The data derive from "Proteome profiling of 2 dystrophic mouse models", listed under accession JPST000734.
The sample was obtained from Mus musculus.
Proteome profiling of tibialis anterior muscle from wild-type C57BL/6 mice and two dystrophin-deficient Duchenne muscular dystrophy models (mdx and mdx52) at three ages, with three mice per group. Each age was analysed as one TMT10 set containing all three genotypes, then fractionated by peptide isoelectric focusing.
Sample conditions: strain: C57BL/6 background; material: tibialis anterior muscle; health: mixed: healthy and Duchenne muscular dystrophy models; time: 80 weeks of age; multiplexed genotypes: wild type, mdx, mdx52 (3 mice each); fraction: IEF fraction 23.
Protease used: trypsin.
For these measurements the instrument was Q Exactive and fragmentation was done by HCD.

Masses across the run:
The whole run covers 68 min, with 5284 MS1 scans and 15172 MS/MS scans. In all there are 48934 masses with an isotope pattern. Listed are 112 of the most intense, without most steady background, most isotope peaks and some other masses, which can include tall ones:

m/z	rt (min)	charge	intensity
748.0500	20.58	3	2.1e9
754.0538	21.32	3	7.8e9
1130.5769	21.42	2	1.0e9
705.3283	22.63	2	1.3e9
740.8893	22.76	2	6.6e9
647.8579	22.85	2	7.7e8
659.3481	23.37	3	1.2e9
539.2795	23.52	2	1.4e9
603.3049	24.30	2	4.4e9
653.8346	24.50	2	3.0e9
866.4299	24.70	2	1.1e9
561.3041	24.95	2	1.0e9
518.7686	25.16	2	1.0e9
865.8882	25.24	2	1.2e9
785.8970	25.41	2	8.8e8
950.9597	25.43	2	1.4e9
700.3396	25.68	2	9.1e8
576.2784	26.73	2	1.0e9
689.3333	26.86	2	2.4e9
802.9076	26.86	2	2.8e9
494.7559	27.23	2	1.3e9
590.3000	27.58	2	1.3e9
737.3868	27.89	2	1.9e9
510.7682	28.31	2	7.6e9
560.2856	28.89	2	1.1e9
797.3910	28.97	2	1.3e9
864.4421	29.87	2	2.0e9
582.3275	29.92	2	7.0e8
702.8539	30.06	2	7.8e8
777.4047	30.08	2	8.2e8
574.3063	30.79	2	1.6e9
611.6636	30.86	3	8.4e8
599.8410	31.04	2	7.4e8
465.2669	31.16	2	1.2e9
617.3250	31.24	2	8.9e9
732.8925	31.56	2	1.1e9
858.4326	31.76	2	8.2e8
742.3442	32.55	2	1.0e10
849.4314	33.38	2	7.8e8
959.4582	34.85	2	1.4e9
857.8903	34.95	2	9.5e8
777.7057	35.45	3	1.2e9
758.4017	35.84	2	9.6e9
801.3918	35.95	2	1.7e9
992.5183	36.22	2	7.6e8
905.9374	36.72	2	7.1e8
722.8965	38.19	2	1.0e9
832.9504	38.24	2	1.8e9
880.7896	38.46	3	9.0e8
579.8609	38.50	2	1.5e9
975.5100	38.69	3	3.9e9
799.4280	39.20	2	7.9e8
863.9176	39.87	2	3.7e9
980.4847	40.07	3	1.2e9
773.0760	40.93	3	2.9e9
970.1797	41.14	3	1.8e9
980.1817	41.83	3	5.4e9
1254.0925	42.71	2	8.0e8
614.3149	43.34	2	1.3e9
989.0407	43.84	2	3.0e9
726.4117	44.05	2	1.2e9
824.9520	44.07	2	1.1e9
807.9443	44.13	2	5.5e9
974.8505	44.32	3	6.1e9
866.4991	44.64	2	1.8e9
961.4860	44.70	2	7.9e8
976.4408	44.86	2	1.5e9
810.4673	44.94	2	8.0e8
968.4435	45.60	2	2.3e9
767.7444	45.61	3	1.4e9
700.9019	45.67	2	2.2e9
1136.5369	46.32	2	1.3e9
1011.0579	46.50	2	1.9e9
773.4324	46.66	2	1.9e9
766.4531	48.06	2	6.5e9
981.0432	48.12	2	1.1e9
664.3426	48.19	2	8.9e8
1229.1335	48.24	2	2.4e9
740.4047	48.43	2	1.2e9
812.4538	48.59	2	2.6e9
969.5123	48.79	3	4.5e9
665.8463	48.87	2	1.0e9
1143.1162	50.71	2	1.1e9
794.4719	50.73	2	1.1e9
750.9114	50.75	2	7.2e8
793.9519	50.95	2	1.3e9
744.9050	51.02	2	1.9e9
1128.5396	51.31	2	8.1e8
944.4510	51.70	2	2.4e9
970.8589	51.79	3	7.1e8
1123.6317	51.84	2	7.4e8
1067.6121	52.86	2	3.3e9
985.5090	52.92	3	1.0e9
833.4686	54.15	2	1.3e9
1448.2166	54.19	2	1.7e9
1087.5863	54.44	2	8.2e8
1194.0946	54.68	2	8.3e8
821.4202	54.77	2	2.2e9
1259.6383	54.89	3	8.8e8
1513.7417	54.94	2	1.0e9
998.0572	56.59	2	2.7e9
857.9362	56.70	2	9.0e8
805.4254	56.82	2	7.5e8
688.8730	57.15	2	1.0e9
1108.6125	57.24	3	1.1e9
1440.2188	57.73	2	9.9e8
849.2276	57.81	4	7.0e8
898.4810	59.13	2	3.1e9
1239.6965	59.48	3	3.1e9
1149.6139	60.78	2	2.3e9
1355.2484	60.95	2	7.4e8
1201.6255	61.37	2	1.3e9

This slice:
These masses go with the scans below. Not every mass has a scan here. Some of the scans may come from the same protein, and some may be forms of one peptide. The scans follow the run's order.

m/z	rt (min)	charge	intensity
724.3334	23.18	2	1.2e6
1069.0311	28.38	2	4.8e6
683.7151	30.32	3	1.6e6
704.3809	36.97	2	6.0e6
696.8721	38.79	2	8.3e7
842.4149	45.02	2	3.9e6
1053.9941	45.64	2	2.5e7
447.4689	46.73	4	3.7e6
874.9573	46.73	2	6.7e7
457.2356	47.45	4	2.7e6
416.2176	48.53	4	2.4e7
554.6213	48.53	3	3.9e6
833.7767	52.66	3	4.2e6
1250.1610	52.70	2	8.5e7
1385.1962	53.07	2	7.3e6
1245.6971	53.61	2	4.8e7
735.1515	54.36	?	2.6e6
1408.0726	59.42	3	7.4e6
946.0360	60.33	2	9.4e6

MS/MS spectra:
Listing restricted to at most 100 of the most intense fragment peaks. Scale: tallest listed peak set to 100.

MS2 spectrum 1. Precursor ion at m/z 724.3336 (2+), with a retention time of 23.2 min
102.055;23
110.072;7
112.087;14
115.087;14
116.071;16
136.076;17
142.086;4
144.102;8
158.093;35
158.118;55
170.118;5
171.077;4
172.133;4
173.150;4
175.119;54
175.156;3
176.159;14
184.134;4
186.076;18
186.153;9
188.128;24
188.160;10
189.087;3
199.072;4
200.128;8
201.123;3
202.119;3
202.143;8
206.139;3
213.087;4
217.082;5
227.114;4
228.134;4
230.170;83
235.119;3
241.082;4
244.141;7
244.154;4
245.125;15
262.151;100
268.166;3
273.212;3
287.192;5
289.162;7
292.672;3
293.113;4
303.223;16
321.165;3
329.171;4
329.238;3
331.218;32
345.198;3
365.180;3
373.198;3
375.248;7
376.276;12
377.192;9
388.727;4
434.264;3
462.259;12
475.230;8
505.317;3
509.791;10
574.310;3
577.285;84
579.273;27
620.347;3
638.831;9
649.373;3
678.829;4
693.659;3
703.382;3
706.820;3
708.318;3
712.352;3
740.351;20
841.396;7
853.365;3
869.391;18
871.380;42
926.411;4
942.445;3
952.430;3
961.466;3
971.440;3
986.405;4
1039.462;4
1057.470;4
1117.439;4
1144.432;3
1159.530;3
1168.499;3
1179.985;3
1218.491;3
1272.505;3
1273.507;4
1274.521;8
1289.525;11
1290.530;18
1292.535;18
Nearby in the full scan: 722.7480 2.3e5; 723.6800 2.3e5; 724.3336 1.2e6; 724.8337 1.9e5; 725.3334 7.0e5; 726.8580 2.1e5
Ions assigned:
- 102.055: imm. E
- 112.087: imm. R-17
- 136.076: imm. Y
- 158.093: y1-17
- 171.077: internal TS-18
- 175.119: y1
- 189.087: internal TS
- 199.072: internal SE-18
- 217.082: internal SE
- 230.170: whole tag
- 244.141: y2-18
- 245.125: y2-17
- 262.151: y2
- 293.113: internal YE
- 303.223: a1
- 331.218: b1
- 434.264: a2
- 462.259: b2
- 577.285: b3
- 579.273: y5
- 708.318: y6
- 712.352: a4
- 740.351: b4
- 841.396: a5
- 853.365: y7-18
- 869.391: b5
- 871.380: y7
- 952.430: b6-18
- 986.405: y8
- 1039.462: b7-18
- 1057.470: b7
- 1117.439: y9
- 1168.499: b8-18
Candidate: (+229.16)-TMDYETSESR
How sure: high
From: Disheveled-associated activator of morphogenesis 1 (Daam1, Q8BPM0)

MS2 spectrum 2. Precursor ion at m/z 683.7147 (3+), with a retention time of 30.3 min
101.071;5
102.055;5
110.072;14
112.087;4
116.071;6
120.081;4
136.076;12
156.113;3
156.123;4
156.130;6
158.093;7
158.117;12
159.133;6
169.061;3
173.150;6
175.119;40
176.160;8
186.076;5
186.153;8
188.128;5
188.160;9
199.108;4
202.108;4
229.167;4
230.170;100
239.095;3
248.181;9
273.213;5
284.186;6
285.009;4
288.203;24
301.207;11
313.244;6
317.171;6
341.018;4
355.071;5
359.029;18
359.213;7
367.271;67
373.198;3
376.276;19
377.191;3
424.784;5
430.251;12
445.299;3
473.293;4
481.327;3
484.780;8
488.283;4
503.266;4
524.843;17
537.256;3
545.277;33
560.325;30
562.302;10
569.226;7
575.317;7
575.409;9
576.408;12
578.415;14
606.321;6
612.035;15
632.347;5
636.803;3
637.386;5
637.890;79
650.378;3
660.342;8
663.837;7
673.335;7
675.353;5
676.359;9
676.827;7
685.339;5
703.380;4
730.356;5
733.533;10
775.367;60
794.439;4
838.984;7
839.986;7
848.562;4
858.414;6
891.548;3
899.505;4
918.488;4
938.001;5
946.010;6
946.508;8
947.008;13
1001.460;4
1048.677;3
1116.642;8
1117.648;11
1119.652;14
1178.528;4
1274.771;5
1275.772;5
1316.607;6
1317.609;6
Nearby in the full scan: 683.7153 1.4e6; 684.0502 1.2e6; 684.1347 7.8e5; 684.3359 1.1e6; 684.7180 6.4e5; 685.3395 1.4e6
Ions assigned:
- 102.055: imm. E
- 230.170: whole tag
- 367.271: y2(2+)
- 376.276: y1
- 424.784: y3(2+)
- 481.327: y4(2+)
- 524.843: y5(2+)
- 632.347: a3
- 637.890: y7(2+)
- 660.342: b3
- 733.533: y2
- 775.367: b4
- 848.562: y3
- 899.505: internal PESLDK(+229.16)
- 1001.460: b6
- 1048.677: y5
- 1274.771: y7
- 1275.772: y7 iso1
- 1316.607: b9
- 1317.609: b9 iso1
Candidate: (+229.16)-DSK(+100.02)DPESLDK(+229.16)K(+229.16)
How sure: fairly high
From: Microtubule-associated protein (Map4, A0A0G2JFH2)

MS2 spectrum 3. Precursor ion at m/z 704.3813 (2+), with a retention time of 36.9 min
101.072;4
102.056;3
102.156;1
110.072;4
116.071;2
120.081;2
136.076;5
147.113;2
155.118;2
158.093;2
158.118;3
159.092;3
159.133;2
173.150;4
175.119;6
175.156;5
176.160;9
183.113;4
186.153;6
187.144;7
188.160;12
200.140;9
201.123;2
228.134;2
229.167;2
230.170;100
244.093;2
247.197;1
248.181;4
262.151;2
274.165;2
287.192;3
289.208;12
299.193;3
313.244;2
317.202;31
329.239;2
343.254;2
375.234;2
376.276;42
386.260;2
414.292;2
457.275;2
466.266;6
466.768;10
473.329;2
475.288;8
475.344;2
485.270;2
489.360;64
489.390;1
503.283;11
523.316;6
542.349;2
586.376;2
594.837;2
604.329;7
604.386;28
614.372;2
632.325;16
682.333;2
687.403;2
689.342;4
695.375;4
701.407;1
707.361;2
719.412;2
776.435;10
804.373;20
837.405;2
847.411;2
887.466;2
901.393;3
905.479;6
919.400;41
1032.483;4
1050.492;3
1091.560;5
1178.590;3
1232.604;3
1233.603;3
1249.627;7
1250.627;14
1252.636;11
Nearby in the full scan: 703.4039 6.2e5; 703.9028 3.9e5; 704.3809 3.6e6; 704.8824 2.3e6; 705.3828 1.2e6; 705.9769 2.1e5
Ions assigned:
- 102.056: imm. E
- 159.092: imm. W
- 230.170: whole tag
- 289.208: a1
- 317.202: b1
- 376.276: y1
- 475.288: a2
- 485.270: b2-18
- 489.360: y2
- 503.283: b2
- 586.376: y3-18
- 604.329: a3
- 604.386: y3
- 632.325: b3
- 689.342: b4
- 695.375: precursor-18(2+)
- 701.407: y4-18
- 719.412: y4
- 776.435: y5
- 804.373: b5
- 887.466: y6-18
- 901.393: b6-18
- 905.479: y6
- 919.400: b6
- 1032.483: b7
- 1091.560: y7
Candidate: (+229.16)-SWEGDDIK(+229.16)
How sure: high
From: Rho guanine nucleotide exchange factor 7 (Arhgef7, Q9ES28)

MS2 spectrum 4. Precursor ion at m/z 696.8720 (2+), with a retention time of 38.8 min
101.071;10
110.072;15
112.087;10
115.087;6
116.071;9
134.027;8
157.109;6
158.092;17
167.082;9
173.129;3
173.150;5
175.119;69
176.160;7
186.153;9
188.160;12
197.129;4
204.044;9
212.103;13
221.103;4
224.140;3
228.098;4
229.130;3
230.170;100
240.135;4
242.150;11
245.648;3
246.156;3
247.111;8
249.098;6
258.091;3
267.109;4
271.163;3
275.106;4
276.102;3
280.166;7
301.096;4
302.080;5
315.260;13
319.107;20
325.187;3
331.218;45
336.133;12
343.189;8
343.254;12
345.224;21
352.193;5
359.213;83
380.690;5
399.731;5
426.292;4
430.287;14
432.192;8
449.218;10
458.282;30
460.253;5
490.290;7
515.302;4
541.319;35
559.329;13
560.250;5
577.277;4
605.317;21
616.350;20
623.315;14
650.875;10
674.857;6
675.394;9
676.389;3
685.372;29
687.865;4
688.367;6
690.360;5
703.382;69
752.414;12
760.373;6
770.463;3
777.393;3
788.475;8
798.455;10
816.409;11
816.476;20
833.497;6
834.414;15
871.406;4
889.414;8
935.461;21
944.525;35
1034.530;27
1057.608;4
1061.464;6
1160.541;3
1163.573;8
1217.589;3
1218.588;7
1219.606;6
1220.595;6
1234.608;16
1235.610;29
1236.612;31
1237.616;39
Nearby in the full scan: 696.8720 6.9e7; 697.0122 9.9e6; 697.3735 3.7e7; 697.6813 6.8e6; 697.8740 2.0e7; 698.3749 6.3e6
Ions assigned: no assignments
Candidate: no reliable match

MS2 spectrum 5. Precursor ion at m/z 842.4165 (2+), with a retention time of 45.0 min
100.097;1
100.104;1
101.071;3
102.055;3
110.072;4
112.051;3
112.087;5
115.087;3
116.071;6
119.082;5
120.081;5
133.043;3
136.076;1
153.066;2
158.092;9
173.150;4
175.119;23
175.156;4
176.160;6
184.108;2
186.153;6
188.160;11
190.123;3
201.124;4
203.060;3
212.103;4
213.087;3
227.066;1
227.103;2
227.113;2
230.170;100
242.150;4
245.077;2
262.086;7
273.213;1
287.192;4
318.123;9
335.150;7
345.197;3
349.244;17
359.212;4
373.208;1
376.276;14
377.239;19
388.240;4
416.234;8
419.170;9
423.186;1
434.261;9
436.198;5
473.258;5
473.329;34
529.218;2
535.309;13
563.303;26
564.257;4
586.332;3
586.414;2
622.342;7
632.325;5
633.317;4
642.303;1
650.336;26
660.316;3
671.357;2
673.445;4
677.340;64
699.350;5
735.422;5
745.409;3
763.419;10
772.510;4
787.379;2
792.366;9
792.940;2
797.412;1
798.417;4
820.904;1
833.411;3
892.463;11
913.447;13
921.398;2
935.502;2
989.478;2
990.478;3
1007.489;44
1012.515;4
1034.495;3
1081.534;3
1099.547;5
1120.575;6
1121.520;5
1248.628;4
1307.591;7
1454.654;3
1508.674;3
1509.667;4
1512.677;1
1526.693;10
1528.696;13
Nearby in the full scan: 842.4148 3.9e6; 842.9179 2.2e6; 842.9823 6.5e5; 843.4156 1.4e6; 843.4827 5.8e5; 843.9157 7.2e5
Ions assigned:
- 101.071: imm. Q
- 102.055: imm. E
- 112.087: imm. R-17
- 120.081: imm. F
- 133.043: imm. C(cam)
- 158.092: y1-17
- 175.119: y1
- 201.124: internal SI
- 227.066: internal ED-18
- 230.170: whole tag
- 242.150: internal LQ
- 245.077: internal ED
- 262.086: internal TC(+57.02)
- 318.123: y2-17
- 335.150: y2
- 349.244: a1
- 377.239: b1
- 419.170: y3-17
- 434.261: b2
- 436.198: y3
- 535.309: a3
- 563.303: b3
- 564.257: y4
- 622.342: a4
- 632.325: b4-18
- 650.336: b4
- 660.316: y5-17
- 677.340: y5
- 735.422: a5
- 745.409: b5-18
- 763.419: b5
- 792.366: y6
- 833.411: precursor-18(2+)
- 892.463: b6
- 989.478: b7-18
- 990.478: b7-18 iso1
- 1007.489: b7
- 1034.495: y8
- 1120.575: b8
- 1121.520: y9
- 1248.628: b9
- 1307.591: y11
Candidate: (+229.16)-FGESIEDLQTC(+57.02)R
How sure: high
From: GPI alpha-1,4-mannosyltransferase I, stabilizing subunit (Pigx, Q99LV7)
Another precursor seems to contribute: (+229.16)-GEGPEVDVSLPK(+229.16) (2+), giving y1 376.276, b2 416.234, b3 473.258, y2 473.329, y3 586.414, y4 673.445, b5 699.350, y5 772.510, b6 798.417, b7 913.447, b8 1012.515, b9 1099.547

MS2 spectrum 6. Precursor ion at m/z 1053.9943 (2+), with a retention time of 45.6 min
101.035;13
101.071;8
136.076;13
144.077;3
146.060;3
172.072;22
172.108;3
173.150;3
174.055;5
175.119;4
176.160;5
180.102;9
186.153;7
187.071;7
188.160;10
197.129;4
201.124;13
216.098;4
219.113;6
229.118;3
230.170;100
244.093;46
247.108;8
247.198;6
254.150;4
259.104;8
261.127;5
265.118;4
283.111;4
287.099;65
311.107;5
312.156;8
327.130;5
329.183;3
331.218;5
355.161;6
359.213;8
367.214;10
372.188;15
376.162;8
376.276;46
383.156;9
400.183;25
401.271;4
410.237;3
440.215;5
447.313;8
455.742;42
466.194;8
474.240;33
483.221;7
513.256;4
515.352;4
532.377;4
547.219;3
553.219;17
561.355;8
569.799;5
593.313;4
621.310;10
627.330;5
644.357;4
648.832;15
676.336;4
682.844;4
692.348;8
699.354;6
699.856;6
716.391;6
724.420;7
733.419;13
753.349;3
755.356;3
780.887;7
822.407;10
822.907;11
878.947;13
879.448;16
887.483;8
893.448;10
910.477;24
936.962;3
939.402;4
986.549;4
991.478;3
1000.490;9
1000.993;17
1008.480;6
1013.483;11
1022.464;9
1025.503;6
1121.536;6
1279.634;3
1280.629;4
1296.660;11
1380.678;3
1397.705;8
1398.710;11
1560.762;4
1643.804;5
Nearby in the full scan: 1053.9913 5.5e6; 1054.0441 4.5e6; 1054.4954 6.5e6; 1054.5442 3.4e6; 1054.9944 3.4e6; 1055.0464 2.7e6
Ions assigned: no assignments
Candidate: no reliable match
Part of the spectrum fits: (+229.16)-EDFASNEVVYYNAK(+229.16) (2+), giving y1 376.276, y2 447.313, b2 474.240, y3 561.355, b3 621.310, b4 692.348, y4 724.420, y5 887.483, y6 986.549, b7 1022.464, b8 1121.536

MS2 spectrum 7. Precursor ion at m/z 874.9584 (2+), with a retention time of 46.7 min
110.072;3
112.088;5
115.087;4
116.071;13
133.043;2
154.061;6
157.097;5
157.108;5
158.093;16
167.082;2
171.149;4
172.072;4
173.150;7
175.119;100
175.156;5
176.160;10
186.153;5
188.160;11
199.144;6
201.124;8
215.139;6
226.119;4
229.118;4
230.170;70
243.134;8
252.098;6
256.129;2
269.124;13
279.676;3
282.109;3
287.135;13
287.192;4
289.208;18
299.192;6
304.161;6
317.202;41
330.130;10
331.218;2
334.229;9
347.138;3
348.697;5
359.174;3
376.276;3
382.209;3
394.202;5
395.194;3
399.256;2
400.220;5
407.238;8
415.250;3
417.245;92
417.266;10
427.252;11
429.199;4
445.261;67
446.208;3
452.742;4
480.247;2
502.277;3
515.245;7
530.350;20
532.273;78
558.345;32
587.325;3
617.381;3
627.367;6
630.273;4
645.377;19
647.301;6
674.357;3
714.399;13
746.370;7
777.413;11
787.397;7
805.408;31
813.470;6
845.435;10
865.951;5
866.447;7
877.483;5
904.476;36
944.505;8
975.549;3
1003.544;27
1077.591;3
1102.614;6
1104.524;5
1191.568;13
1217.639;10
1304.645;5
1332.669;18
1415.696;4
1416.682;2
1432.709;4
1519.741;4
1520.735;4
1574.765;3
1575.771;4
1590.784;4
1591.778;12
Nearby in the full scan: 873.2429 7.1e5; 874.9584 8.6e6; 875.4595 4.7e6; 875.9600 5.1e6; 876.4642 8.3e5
Ions assigned:
- 112.088: imm. R-17
- 133.043: imm. C(cam)
- 157.108: y1-18
- 158.093: y1-17
- 171.149: internal VV-28
- 175.119: y1
- 199.144: internal VV
- 201.124: internal LS
- 215.139: internal IE-28
- 229.118: internal DI
- 230.170: whole tag
- 243.134: internal IE
- 287.135: y2-17
- 289.208: a1
- 304.161: y2
- 317.202: b1
- 330.130: internal VDD
- 347.138: internal SC(+57.02)V
- 359.174: internal C(+57.02)VV
- 400.220: y3-17
- 417.245: y3
- 417.266: a2
- 427.252: b2-18
- 429.199: internal VVDD
- 445.261: b2
- 446.208: internal SC(+57.02)VV
- 515.245: y4-17
- 530.350: a3
- 532.273: y4
- 558.345: b3
- 617.381: a4
- 627.367: b4-18
- 630.273: y5-17
- 645.377: b4
- 647.301: y5
- 746.370: y6
- 777.413: a5
- 787.397: b5-18
- 805.408: b5
- 845.435: y7
- 865.951: precursor-18(2+)
- 866.447: precursor-17(2+)
- 904.476: b6
- 944.505: y8
- 975.549: a7
- 1003.544: b7
- 1102.614: b8
- 1191.568: y10
- 1217.639: b9
- 1304.645: y11
- 1332.669: b10
- 1415.696: y12-17
- 1432.709: y12
Candidate: (+229.16)-SQLSC(+57.02)VVVDDIER
How sure: high
From: Vesicle-fusing ATPase (Nsf, P46460)

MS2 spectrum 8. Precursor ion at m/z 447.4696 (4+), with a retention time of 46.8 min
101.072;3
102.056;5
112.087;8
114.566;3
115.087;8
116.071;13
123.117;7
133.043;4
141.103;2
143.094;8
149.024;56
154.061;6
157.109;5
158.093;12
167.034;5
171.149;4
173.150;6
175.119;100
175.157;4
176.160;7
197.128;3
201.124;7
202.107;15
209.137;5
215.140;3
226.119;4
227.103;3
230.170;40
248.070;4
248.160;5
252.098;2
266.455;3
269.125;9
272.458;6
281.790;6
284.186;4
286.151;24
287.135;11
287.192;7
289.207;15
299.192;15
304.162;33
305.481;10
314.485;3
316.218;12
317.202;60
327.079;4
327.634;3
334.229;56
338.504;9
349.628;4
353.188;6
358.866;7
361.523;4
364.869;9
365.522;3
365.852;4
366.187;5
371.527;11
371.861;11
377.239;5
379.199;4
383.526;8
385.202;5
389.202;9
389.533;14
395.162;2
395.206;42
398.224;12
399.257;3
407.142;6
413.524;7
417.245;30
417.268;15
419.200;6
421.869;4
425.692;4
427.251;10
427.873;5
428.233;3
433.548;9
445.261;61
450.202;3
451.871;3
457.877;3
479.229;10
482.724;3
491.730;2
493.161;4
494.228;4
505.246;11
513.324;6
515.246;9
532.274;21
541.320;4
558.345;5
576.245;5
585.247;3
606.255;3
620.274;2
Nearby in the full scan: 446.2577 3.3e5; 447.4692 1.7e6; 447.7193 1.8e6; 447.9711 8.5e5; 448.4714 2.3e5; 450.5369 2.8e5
Against scan 7, this peptide measures about 37.95 Da heavier. The peaks in common include scan 7's b1, b2, b3, y1, y2, y3 and y4.
Ions assigned:
- 101.072: imm. Q
- 102.056: imm. E
- 112.087: imm. R-17
- 133.043: imm. C(cam)
- 157.109: y1-18
- 158.093: y1-17
- 175.119: y1
- 230.170: whole tag
- 286.151: y2-18
- 287.135: y2-17
- 289.207: a1
- 304.162: y2
- 317.202: b1
- 417.245: y3
- 417.268: a2
- 427.251: b2-18
- 428.233: b2-17
- 445.261: b2
- 482.724: y8-18(2+)
- 491.730: y8(2+)
- 515.246: y4-17
- 532.274: y4
- 541.320: b3-17
- 558.345: b3
- 606.255: y10-18(2+)
Candidate: (+229.16)-SQLSC(+57.02)VVVDDIER, carrying a calcium ion in place of two protons (+37.947 Da) at an undetermined site
How sure: fairly high
From: Vesicle-fusing ATPase (Nsf, P46460)

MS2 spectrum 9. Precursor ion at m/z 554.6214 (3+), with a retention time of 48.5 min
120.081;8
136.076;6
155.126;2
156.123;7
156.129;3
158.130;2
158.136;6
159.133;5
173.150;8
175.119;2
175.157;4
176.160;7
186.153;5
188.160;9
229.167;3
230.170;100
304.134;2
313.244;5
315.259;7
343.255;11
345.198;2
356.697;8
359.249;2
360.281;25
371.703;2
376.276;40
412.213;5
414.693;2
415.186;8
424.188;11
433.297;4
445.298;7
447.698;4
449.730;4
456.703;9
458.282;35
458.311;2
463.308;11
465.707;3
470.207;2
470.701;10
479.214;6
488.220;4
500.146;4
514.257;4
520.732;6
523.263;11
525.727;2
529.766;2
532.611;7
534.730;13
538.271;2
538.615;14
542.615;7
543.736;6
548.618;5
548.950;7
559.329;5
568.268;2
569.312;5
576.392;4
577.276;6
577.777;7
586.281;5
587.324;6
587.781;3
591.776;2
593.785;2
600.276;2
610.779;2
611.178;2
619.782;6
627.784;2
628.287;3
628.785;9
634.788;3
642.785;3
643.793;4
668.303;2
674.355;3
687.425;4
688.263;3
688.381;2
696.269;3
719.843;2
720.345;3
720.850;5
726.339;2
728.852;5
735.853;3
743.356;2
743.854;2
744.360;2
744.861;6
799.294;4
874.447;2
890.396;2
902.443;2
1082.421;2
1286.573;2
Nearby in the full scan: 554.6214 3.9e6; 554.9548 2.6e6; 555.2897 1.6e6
Ions assigned:
- 120.081: imm. F
- 230.170: whole tag
- 315.259: a1
- 343.255: b1
- 359.249: y1-17
- 376.276: y1
- 445.298: y2-18
- 458.282: b2
- 463.308: y2
- 500.146: internal FGE(+37.95)Q
- 538.271: y7(2+)
- 548.618: precursor-18(3+)
- 548.950: precursor-17(3+)
- 559.329: a3
- 569.312: b3-18
- 576.392: y3
- 587.324: b3
- 593.785: y8-18(2+)
- 687.425: y4-17
- 1286.573: b9
Candidate: (+229.16)-LDEFGEQLSK(+229.16), carrying a calcium ion in place of two protons (+37.947 Da) at an undetermined site
How sure: fairly high
From: Sarcoplasmic/endoplasmic reticulum calcium ATPase 1 (Atp2a1, Q8R429) (or a close relative)

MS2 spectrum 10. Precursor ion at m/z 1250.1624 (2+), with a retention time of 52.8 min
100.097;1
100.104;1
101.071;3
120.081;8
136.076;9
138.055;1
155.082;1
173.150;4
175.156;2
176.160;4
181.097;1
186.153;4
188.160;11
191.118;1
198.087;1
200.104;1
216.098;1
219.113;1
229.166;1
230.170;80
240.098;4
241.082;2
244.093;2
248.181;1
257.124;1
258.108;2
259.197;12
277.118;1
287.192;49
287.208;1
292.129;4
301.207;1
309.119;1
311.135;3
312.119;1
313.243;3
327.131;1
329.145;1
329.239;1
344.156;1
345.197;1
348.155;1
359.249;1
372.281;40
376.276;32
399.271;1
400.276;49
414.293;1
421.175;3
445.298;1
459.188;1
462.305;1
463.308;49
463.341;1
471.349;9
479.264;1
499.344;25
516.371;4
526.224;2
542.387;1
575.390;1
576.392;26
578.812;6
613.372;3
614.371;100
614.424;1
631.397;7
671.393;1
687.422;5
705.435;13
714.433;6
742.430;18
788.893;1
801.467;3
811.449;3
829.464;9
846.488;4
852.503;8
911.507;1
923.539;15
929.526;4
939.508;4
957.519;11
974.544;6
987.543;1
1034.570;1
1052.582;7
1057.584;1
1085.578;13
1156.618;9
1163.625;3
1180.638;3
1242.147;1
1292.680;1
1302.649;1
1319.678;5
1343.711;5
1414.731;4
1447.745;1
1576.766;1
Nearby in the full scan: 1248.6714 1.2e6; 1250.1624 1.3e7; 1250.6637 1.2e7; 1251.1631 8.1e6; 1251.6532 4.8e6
Ions assigned:
- 101.071: imm. Q
- 120.081: imm. F
- 136.076: imm. Y
- 191.118: internal AF-28
- 198.087: internal QS-18
- 200.104: internal QA
- 216.098: internal QS
- 219.113: internal AF
- 230.170: whole tag
- 240.098: internal QE-18
- 244.093: internal DQ
- 257.124: internal QQ
- 258.108: internal QE
- 259.197: a1
- 277.118: internal FE
- 287.192: b1
- 292.129: internal YQ
- 311.135: internal QEA-18
- 329.145: internal QEA
- 344.156: internal QSQ
- 348.155: internal EAF
- 359.249: y1-17
- 372.281: a2
- 376.276: y1
- 400.276: b2
- 421.175: internal YQE
- 445.298: y2-18
- 463.308: y2
- 471.349: a3
- 499.344: b3
- 576.392: y3
- 614.371: b4
- 687.422: y4-18
- 705.435: y4
- 714.433: a5
- 742.430: b5
- 801.467: a6
- 811.449: b6-18
- 829.464: b6
- 852.503: y5
- 923.539: y6
- 929.526: a7
- 939.508: b7-18
- 957.519: b7
- 1034.570: y7-18
- 1052.582: y7
- 1057.584: a8
- 1085.578: b8
- 1156.618: b9
- 1163.625: y8-17
- 1180.638: y8
- 1302.649: b10-17
- 1319.678: b10
- 1343.711: y9
- 1414.731: y10
- 1447.745: b11
Candidate: (+229.16)-GIVDQSQQAYQEAFEISK(+229.16)
How sure: high
From: 14-3-3 protein zeta/delta (Ywhaz, P63101)

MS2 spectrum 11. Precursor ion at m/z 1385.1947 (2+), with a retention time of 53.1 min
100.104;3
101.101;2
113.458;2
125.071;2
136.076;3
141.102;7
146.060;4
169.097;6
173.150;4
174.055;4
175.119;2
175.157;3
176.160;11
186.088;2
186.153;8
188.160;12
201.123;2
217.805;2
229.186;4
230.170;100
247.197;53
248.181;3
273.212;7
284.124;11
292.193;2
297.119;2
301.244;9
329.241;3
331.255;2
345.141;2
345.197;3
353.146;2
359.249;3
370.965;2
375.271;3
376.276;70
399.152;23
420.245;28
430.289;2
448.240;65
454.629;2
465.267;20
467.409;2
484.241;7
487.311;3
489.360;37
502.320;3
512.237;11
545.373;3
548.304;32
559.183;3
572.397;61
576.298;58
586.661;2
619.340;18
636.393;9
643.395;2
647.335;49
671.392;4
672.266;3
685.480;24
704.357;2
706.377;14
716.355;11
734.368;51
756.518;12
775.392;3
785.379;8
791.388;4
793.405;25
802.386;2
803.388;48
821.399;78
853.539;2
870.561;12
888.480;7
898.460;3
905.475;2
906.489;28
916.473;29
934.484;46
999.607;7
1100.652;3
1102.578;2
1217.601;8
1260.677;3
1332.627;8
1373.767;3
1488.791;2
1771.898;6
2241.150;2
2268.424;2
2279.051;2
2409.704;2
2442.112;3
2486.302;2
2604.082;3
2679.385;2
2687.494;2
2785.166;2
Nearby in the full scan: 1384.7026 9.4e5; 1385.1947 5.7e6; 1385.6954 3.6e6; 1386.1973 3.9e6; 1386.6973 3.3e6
Ions assigned:
- 141.102: internal PA-28
- 169.097: internal PA
- 186.088: internal NA
- 201.123: internal SL
- 230.170: whole tag
- 284.124: internal PAD
- 345.141: internal TEN
- 359.249: y1-17
- 376.276: y1
- 399.152: internal PADD
- 420.245: a1
- 448.240: b1
- 489.360: y2
- 512.237: internal PADDL
- 548.304: a2
- 572.397: y3-64
- 576.298: b2
- 619.340: a3
- 636.393: y3
- 647.335: b3
- 672.266: internal PADDLC(+57.02)
- 685.480: y4-64
- 706.377: a4
- 716.355: b4-18
- 734.368: b4
- 756.518: y5-64
- 793.405: a5
- 803.388: b5-18
- 821.399: b5
- 870.561: y6-64
- 906.489: a6
- 916.473: b6-18
- 934.484: b6
- 999.607: y7-64
- 1100.652: y8-64
- 1102.578: b8
- 1217.601: b9
- 1260.677: y9-64
- 1332.627: b10
- 1373.767: y10-64
- 1488.791: y11-64
Candidate: (+229.16)-W(+31.99)QASSLPADDLC(+57.02)TENAIM(+15.99)LK(+229.16)
How sure: fairly high
From: Cytoplasmic dynein 1 heavy chain 1 (Dync1h1, Q9JHU4)

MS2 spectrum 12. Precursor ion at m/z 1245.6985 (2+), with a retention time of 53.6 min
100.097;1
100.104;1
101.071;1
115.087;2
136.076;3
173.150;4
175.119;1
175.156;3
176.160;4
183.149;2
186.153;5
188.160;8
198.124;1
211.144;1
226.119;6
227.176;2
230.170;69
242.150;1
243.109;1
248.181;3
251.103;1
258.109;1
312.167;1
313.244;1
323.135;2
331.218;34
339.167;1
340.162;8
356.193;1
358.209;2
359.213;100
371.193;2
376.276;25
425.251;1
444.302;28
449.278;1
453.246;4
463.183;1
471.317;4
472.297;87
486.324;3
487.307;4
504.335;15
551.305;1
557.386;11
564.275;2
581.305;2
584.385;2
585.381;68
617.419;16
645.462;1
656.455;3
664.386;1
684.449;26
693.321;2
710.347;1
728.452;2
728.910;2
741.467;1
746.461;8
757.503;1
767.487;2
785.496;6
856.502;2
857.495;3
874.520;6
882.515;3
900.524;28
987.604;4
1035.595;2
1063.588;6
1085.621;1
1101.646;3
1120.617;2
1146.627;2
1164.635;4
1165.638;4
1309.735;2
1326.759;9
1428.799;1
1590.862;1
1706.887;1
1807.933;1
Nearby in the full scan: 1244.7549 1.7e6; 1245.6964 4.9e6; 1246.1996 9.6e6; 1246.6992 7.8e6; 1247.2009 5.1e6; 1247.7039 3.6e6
Ions assigned:
- 101.071: imm. Q
- 136.076: imm. Y
- 198.124: internal PQ-28
- 226.119: internal PQ
- 227.176: internal II
- 230.170: whole tag
- 242.150: internal LQ
- 243.109: internal QN
- 258.109: internal QE
- 331.218: a1
- 340.162: internal PQN
- 356.193: internal QNL
- 359.213: b1
- 371.193: internal LQE
- 376.276: y1
- 444.302: a2
- 453.246: internal PQNL
- 472.297: b2
- 486.324: y2-18
- 487.307: y2-17
- 504.335: y2
- 557.386: a3
- 581.305: internal PQNLQ
- 585.381: b3
- 617.419: y3
- 656.455: a4
- 684.449: b4
- 710.347: internal PQNLQE
- 728.452: y4-18
- 746.461: y4
- 757.503: a5
- 767.487: b5-18
- 785.496: b5
- 856.502: y5-18
- 857.495: y5-17
- 874.520: y5
- 882.515: b6-18
- 900.524: b6
- 987.604: y6
- 1035.595: a7
- 1063.588: b7
- 1101.646: y7
- 1146.627: b8-18
- 1164.635: b8
- 1165.638: b8 iso1
- 1309.735: y9-17
- 1326.759: y9
- 1590.862: y11
Candidate: (+229.16)-EIIVTDYTPQNLQELQK(+229.16)
How sure: high
From: Indolethylamine N-methyltransferase (Inmt, P40936)

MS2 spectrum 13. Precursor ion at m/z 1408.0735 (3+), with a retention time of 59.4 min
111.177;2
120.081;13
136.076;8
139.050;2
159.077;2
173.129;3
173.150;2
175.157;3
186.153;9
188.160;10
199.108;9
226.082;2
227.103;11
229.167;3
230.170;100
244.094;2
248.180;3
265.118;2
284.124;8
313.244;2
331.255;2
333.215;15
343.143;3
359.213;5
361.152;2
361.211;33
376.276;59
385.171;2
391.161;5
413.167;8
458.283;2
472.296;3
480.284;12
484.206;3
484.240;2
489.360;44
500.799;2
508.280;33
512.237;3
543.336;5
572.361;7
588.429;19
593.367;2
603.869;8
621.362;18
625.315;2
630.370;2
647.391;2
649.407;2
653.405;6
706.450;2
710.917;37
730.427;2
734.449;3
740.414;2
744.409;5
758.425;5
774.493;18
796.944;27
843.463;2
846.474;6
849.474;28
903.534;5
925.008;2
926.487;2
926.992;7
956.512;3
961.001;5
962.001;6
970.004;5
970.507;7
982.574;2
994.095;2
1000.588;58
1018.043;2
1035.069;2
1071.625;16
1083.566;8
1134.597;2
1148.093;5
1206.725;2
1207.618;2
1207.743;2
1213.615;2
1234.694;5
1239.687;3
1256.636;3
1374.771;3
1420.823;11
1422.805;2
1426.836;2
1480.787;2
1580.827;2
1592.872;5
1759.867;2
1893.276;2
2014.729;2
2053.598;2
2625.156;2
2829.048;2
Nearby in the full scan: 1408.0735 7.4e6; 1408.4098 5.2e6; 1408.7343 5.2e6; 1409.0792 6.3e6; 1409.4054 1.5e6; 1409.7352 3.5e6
Ions assigned:
- 120.081: imm. F
- 136.076: imm. Y
- 159.077: internal TG
- 199.108: internal PE-28
- 226.082: internal NE-18
- 227.103: internal PE
- 230.170: whole tag
- 244.094: internal NE
- 265.118: internal TY
- 284.124: internal PEG
- 333.215: a1
- 343.143: internal C(+57.02)SL-18
- 361.152: internal C(+57.02)SL
- 361.211: b1
- 376.276: y1
- 391.161: internal NEF
- 413.167: internal PEGE
- 480.284: a2
- 489.360: y2
- 500.799: y7(2+)
- 508.280: b2
- 512.237: internal PEGEV
- 572.361: internal DK(+229.16)V
- 588.429: y3
- 593.367: a3
- 603.869: b6(2+)
- 621.362: b3
- 625.315: internal PEGEVL
- 653.405: b7(2+)
- 706.450: a4
- 710.917: b8(2+)
- 730.427: b9-18(2+)
- 734.449: b4
- 774.493: y5
- 796.944: b10(2+)
- 846.474: b11(2+)
- 849.474: b5
- 903.534: y6
- 926.487: b12(2+)
- 961.001: b13-18(2+)
- 970.004: b13(2+)
- 970.507: b13(2+) iso1
- 982.574: y7-18
- 1000.588: y7
- 1018.043: b14-17(2+)
- 1071.625: y8
- 1083.566: b15(2+)
- 1148.093: b16(2+)
- 1206.725: b6
- 1234.694: y9
- 1256.636: b18-17(2+)
- 1420.823: b8
- 1580.827: y13
- 1592.872: b10
Candidate: (+229.16)-MFIIDK(+229.16)VDGDVC(+57.02)SLNEFSITGSTYAPEGEVLK(+229.16)
How sure: high
From: Sarcoplasmic/endoplasmic reticulum calcium ATPase 1 (Atp2a1, Q8R429)

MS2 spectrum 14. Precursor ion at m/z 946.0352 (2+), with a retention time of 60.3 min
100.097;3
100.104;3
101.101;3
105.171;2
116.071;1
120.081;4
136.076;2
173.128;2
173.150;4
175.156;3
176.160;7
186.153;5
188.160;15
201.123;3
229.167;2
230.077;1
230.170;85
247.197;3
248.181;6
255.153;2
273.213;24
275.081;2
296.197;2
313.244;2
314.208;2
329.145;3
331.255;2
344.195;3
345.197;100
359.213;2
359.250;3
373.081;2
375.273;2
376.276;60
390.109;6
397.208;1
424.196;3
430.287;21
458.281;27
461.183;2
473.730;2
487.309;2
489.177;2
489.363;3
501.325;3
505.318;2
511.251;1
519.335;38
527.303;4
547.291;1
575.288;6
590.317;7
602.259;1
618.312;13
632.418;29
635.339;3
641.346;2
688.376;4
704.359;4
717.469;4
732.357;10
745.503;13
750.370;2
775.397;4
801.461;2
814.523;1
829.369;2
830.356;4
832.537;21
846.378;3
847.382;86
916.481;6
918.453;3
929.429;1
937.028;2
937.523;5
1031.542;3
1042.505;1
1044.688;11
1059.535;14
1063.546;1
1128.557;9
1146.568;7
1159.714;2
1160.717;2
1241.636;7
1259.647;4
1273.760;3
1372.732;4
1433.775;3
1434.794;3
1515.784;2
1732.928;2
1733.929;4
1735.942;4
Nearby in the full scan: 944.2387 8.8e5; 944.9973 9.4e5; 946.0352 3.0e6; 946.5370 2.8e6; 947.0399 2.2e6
Ions assigned:
- 173.128: internal LS-28
- 201.123: internal LS
- 230.077: internal ND
- 230.170: whole tag
- 275.081: internal C(+57.02)N
- 296.197: internal LSL-18
- 314.208: internal LSL
- 329.145: internal NDV
- 345.197: b1
- 359.250: y1-17
- 376.276: y1
- 390.109: internal C(+57.02)ND
- 430.287: a2
- 458.281: b2
- 489.177: internal C(+57.02)NDV
- 501.325: y2-18
- 519.335: y2
- 590.317: a3
- 618.312: b3
- 632.418: y3
- 704.359: a4
- 732.357: b4
- 745.503: y4
- 814.523: y5-18
- 829.369: b5-18
- 830.356: b5-17
- 832.537: y5
- 847.382: b5
- 929.429: b6-17
- 937.028: precursor-18(2+)
- 937.523: precursor-17(2+)
- 1031.542: a7
- 1042.505: b7-17
- 1044.688: y7
- 1059.535: b7
- 1128.557: b8-18
- 1146.568: b8
- 1159.714: y8
- 1160.717: y8 iso1
- 1241.636: b9-18
- 1259.647: b9
- 1273.760: y9
- 1372.732: b10
- 1515.784: b11
Candidate: (+229.16)-DIC(+57.02)NDVLSLLE(+14.02)K(+229.16)
How sure: fairly high
From: 14-3-3 protein zeta/delta (Ywhaz, P63101)

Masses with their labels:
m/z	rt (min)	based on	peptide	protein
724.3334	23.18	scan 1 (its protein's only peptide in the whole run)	(+229.16)-TMDYETSESR	Daam1 (rests on one peptide)
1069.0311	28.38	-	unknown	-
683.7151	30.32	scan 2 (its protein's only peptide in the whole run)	(+229.16)-DSK(+100.02)DPESLDK(+229.16)K(+229.16)	Map4 (rests on one peptide)
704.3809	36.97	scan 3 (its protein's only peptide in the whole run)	(+229.16)-SWEGDDIK(+229.16)	Arhgef7 (rests on one peptide)
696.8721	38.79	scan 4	unknown	-
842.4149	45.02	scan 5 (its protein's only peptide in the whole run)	(+229.16)-FGESIEDLQTC(+57.02)R	Pigx (rests on one peptide)
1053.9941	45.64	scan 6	unknown	-
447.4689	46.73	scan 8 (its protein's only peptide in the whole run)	(+229.16)-SQLSC(+57.02)VVVDDIER, carrying a calcium ion in place of two protons (+37.947 Da) at an undetermined site	Nsf (rests on one peptide)
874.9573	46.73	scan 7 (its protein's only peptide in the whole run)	(+229.16)-SQLSC(+57.02)VVVDDIER	Nsf (rests on one peptide)
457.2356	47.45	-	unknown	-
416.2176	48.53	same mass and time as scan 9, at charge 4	(+229.16)-LDEFGEQLSK(+229.16) with a calcium ion in place of two protons (+37.947 Da) (unlocalised)	Atp2a1 (or a close relative)
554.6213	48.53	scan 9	(+229.16)-LDEFGEQLSK(+229.16), carrying a calcium ion in place of two protons (+37.947 Da) at an undetermined site	Atp2a1 (or a close relative)
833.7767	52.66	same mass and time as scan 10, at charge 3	(+229.16)-GIVDQSQQAYQEAFEISK(+229.16)	Ywhaz
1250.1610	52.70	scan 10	(+229.16)-GIVDQSQQAYQEAFEISK(+229.16)	Ywhaz
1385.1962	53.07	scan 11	(+229.16)-W(+31.99)QASSLPADDLC(+57.02)TENAIM(+15.99)LK(+229.16)	Dync1h1
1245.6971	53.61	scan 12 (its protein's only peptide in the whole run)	(+229.16)-EIIVTDYTPQNLQELQK(+229.16)	Inmt (rests on one peptide)
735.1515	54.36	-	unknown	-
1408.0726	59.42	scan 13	(+229.16)-MFIIDK(+229.16)VDGDVC(+57.02)SLNEFSITGSTYAPEGEVLK(+229.16)	Atp2a1
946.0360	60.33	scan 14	(+229.16)-DIC(+57.02)NDVLSLLE(+14.02)K(+229.16)	Ywhaz

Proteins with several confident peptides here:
- Scans 9 and 13: 2 peptides of Sarcoplasmic/endoplasmic reticulum calcium ATPase 1 (Atp2a1, Q8R429). These scans cover residues 253-262 and 366-397 of its 994 residues. 1 of the peptides could also come from a close relative.
- Scans 10 and 14: 2 peptides of 14-3-3 protein zeta/delta (Ywhaz, P63101). These scans cover residues 92-103 and 140-157 of its 245 residues.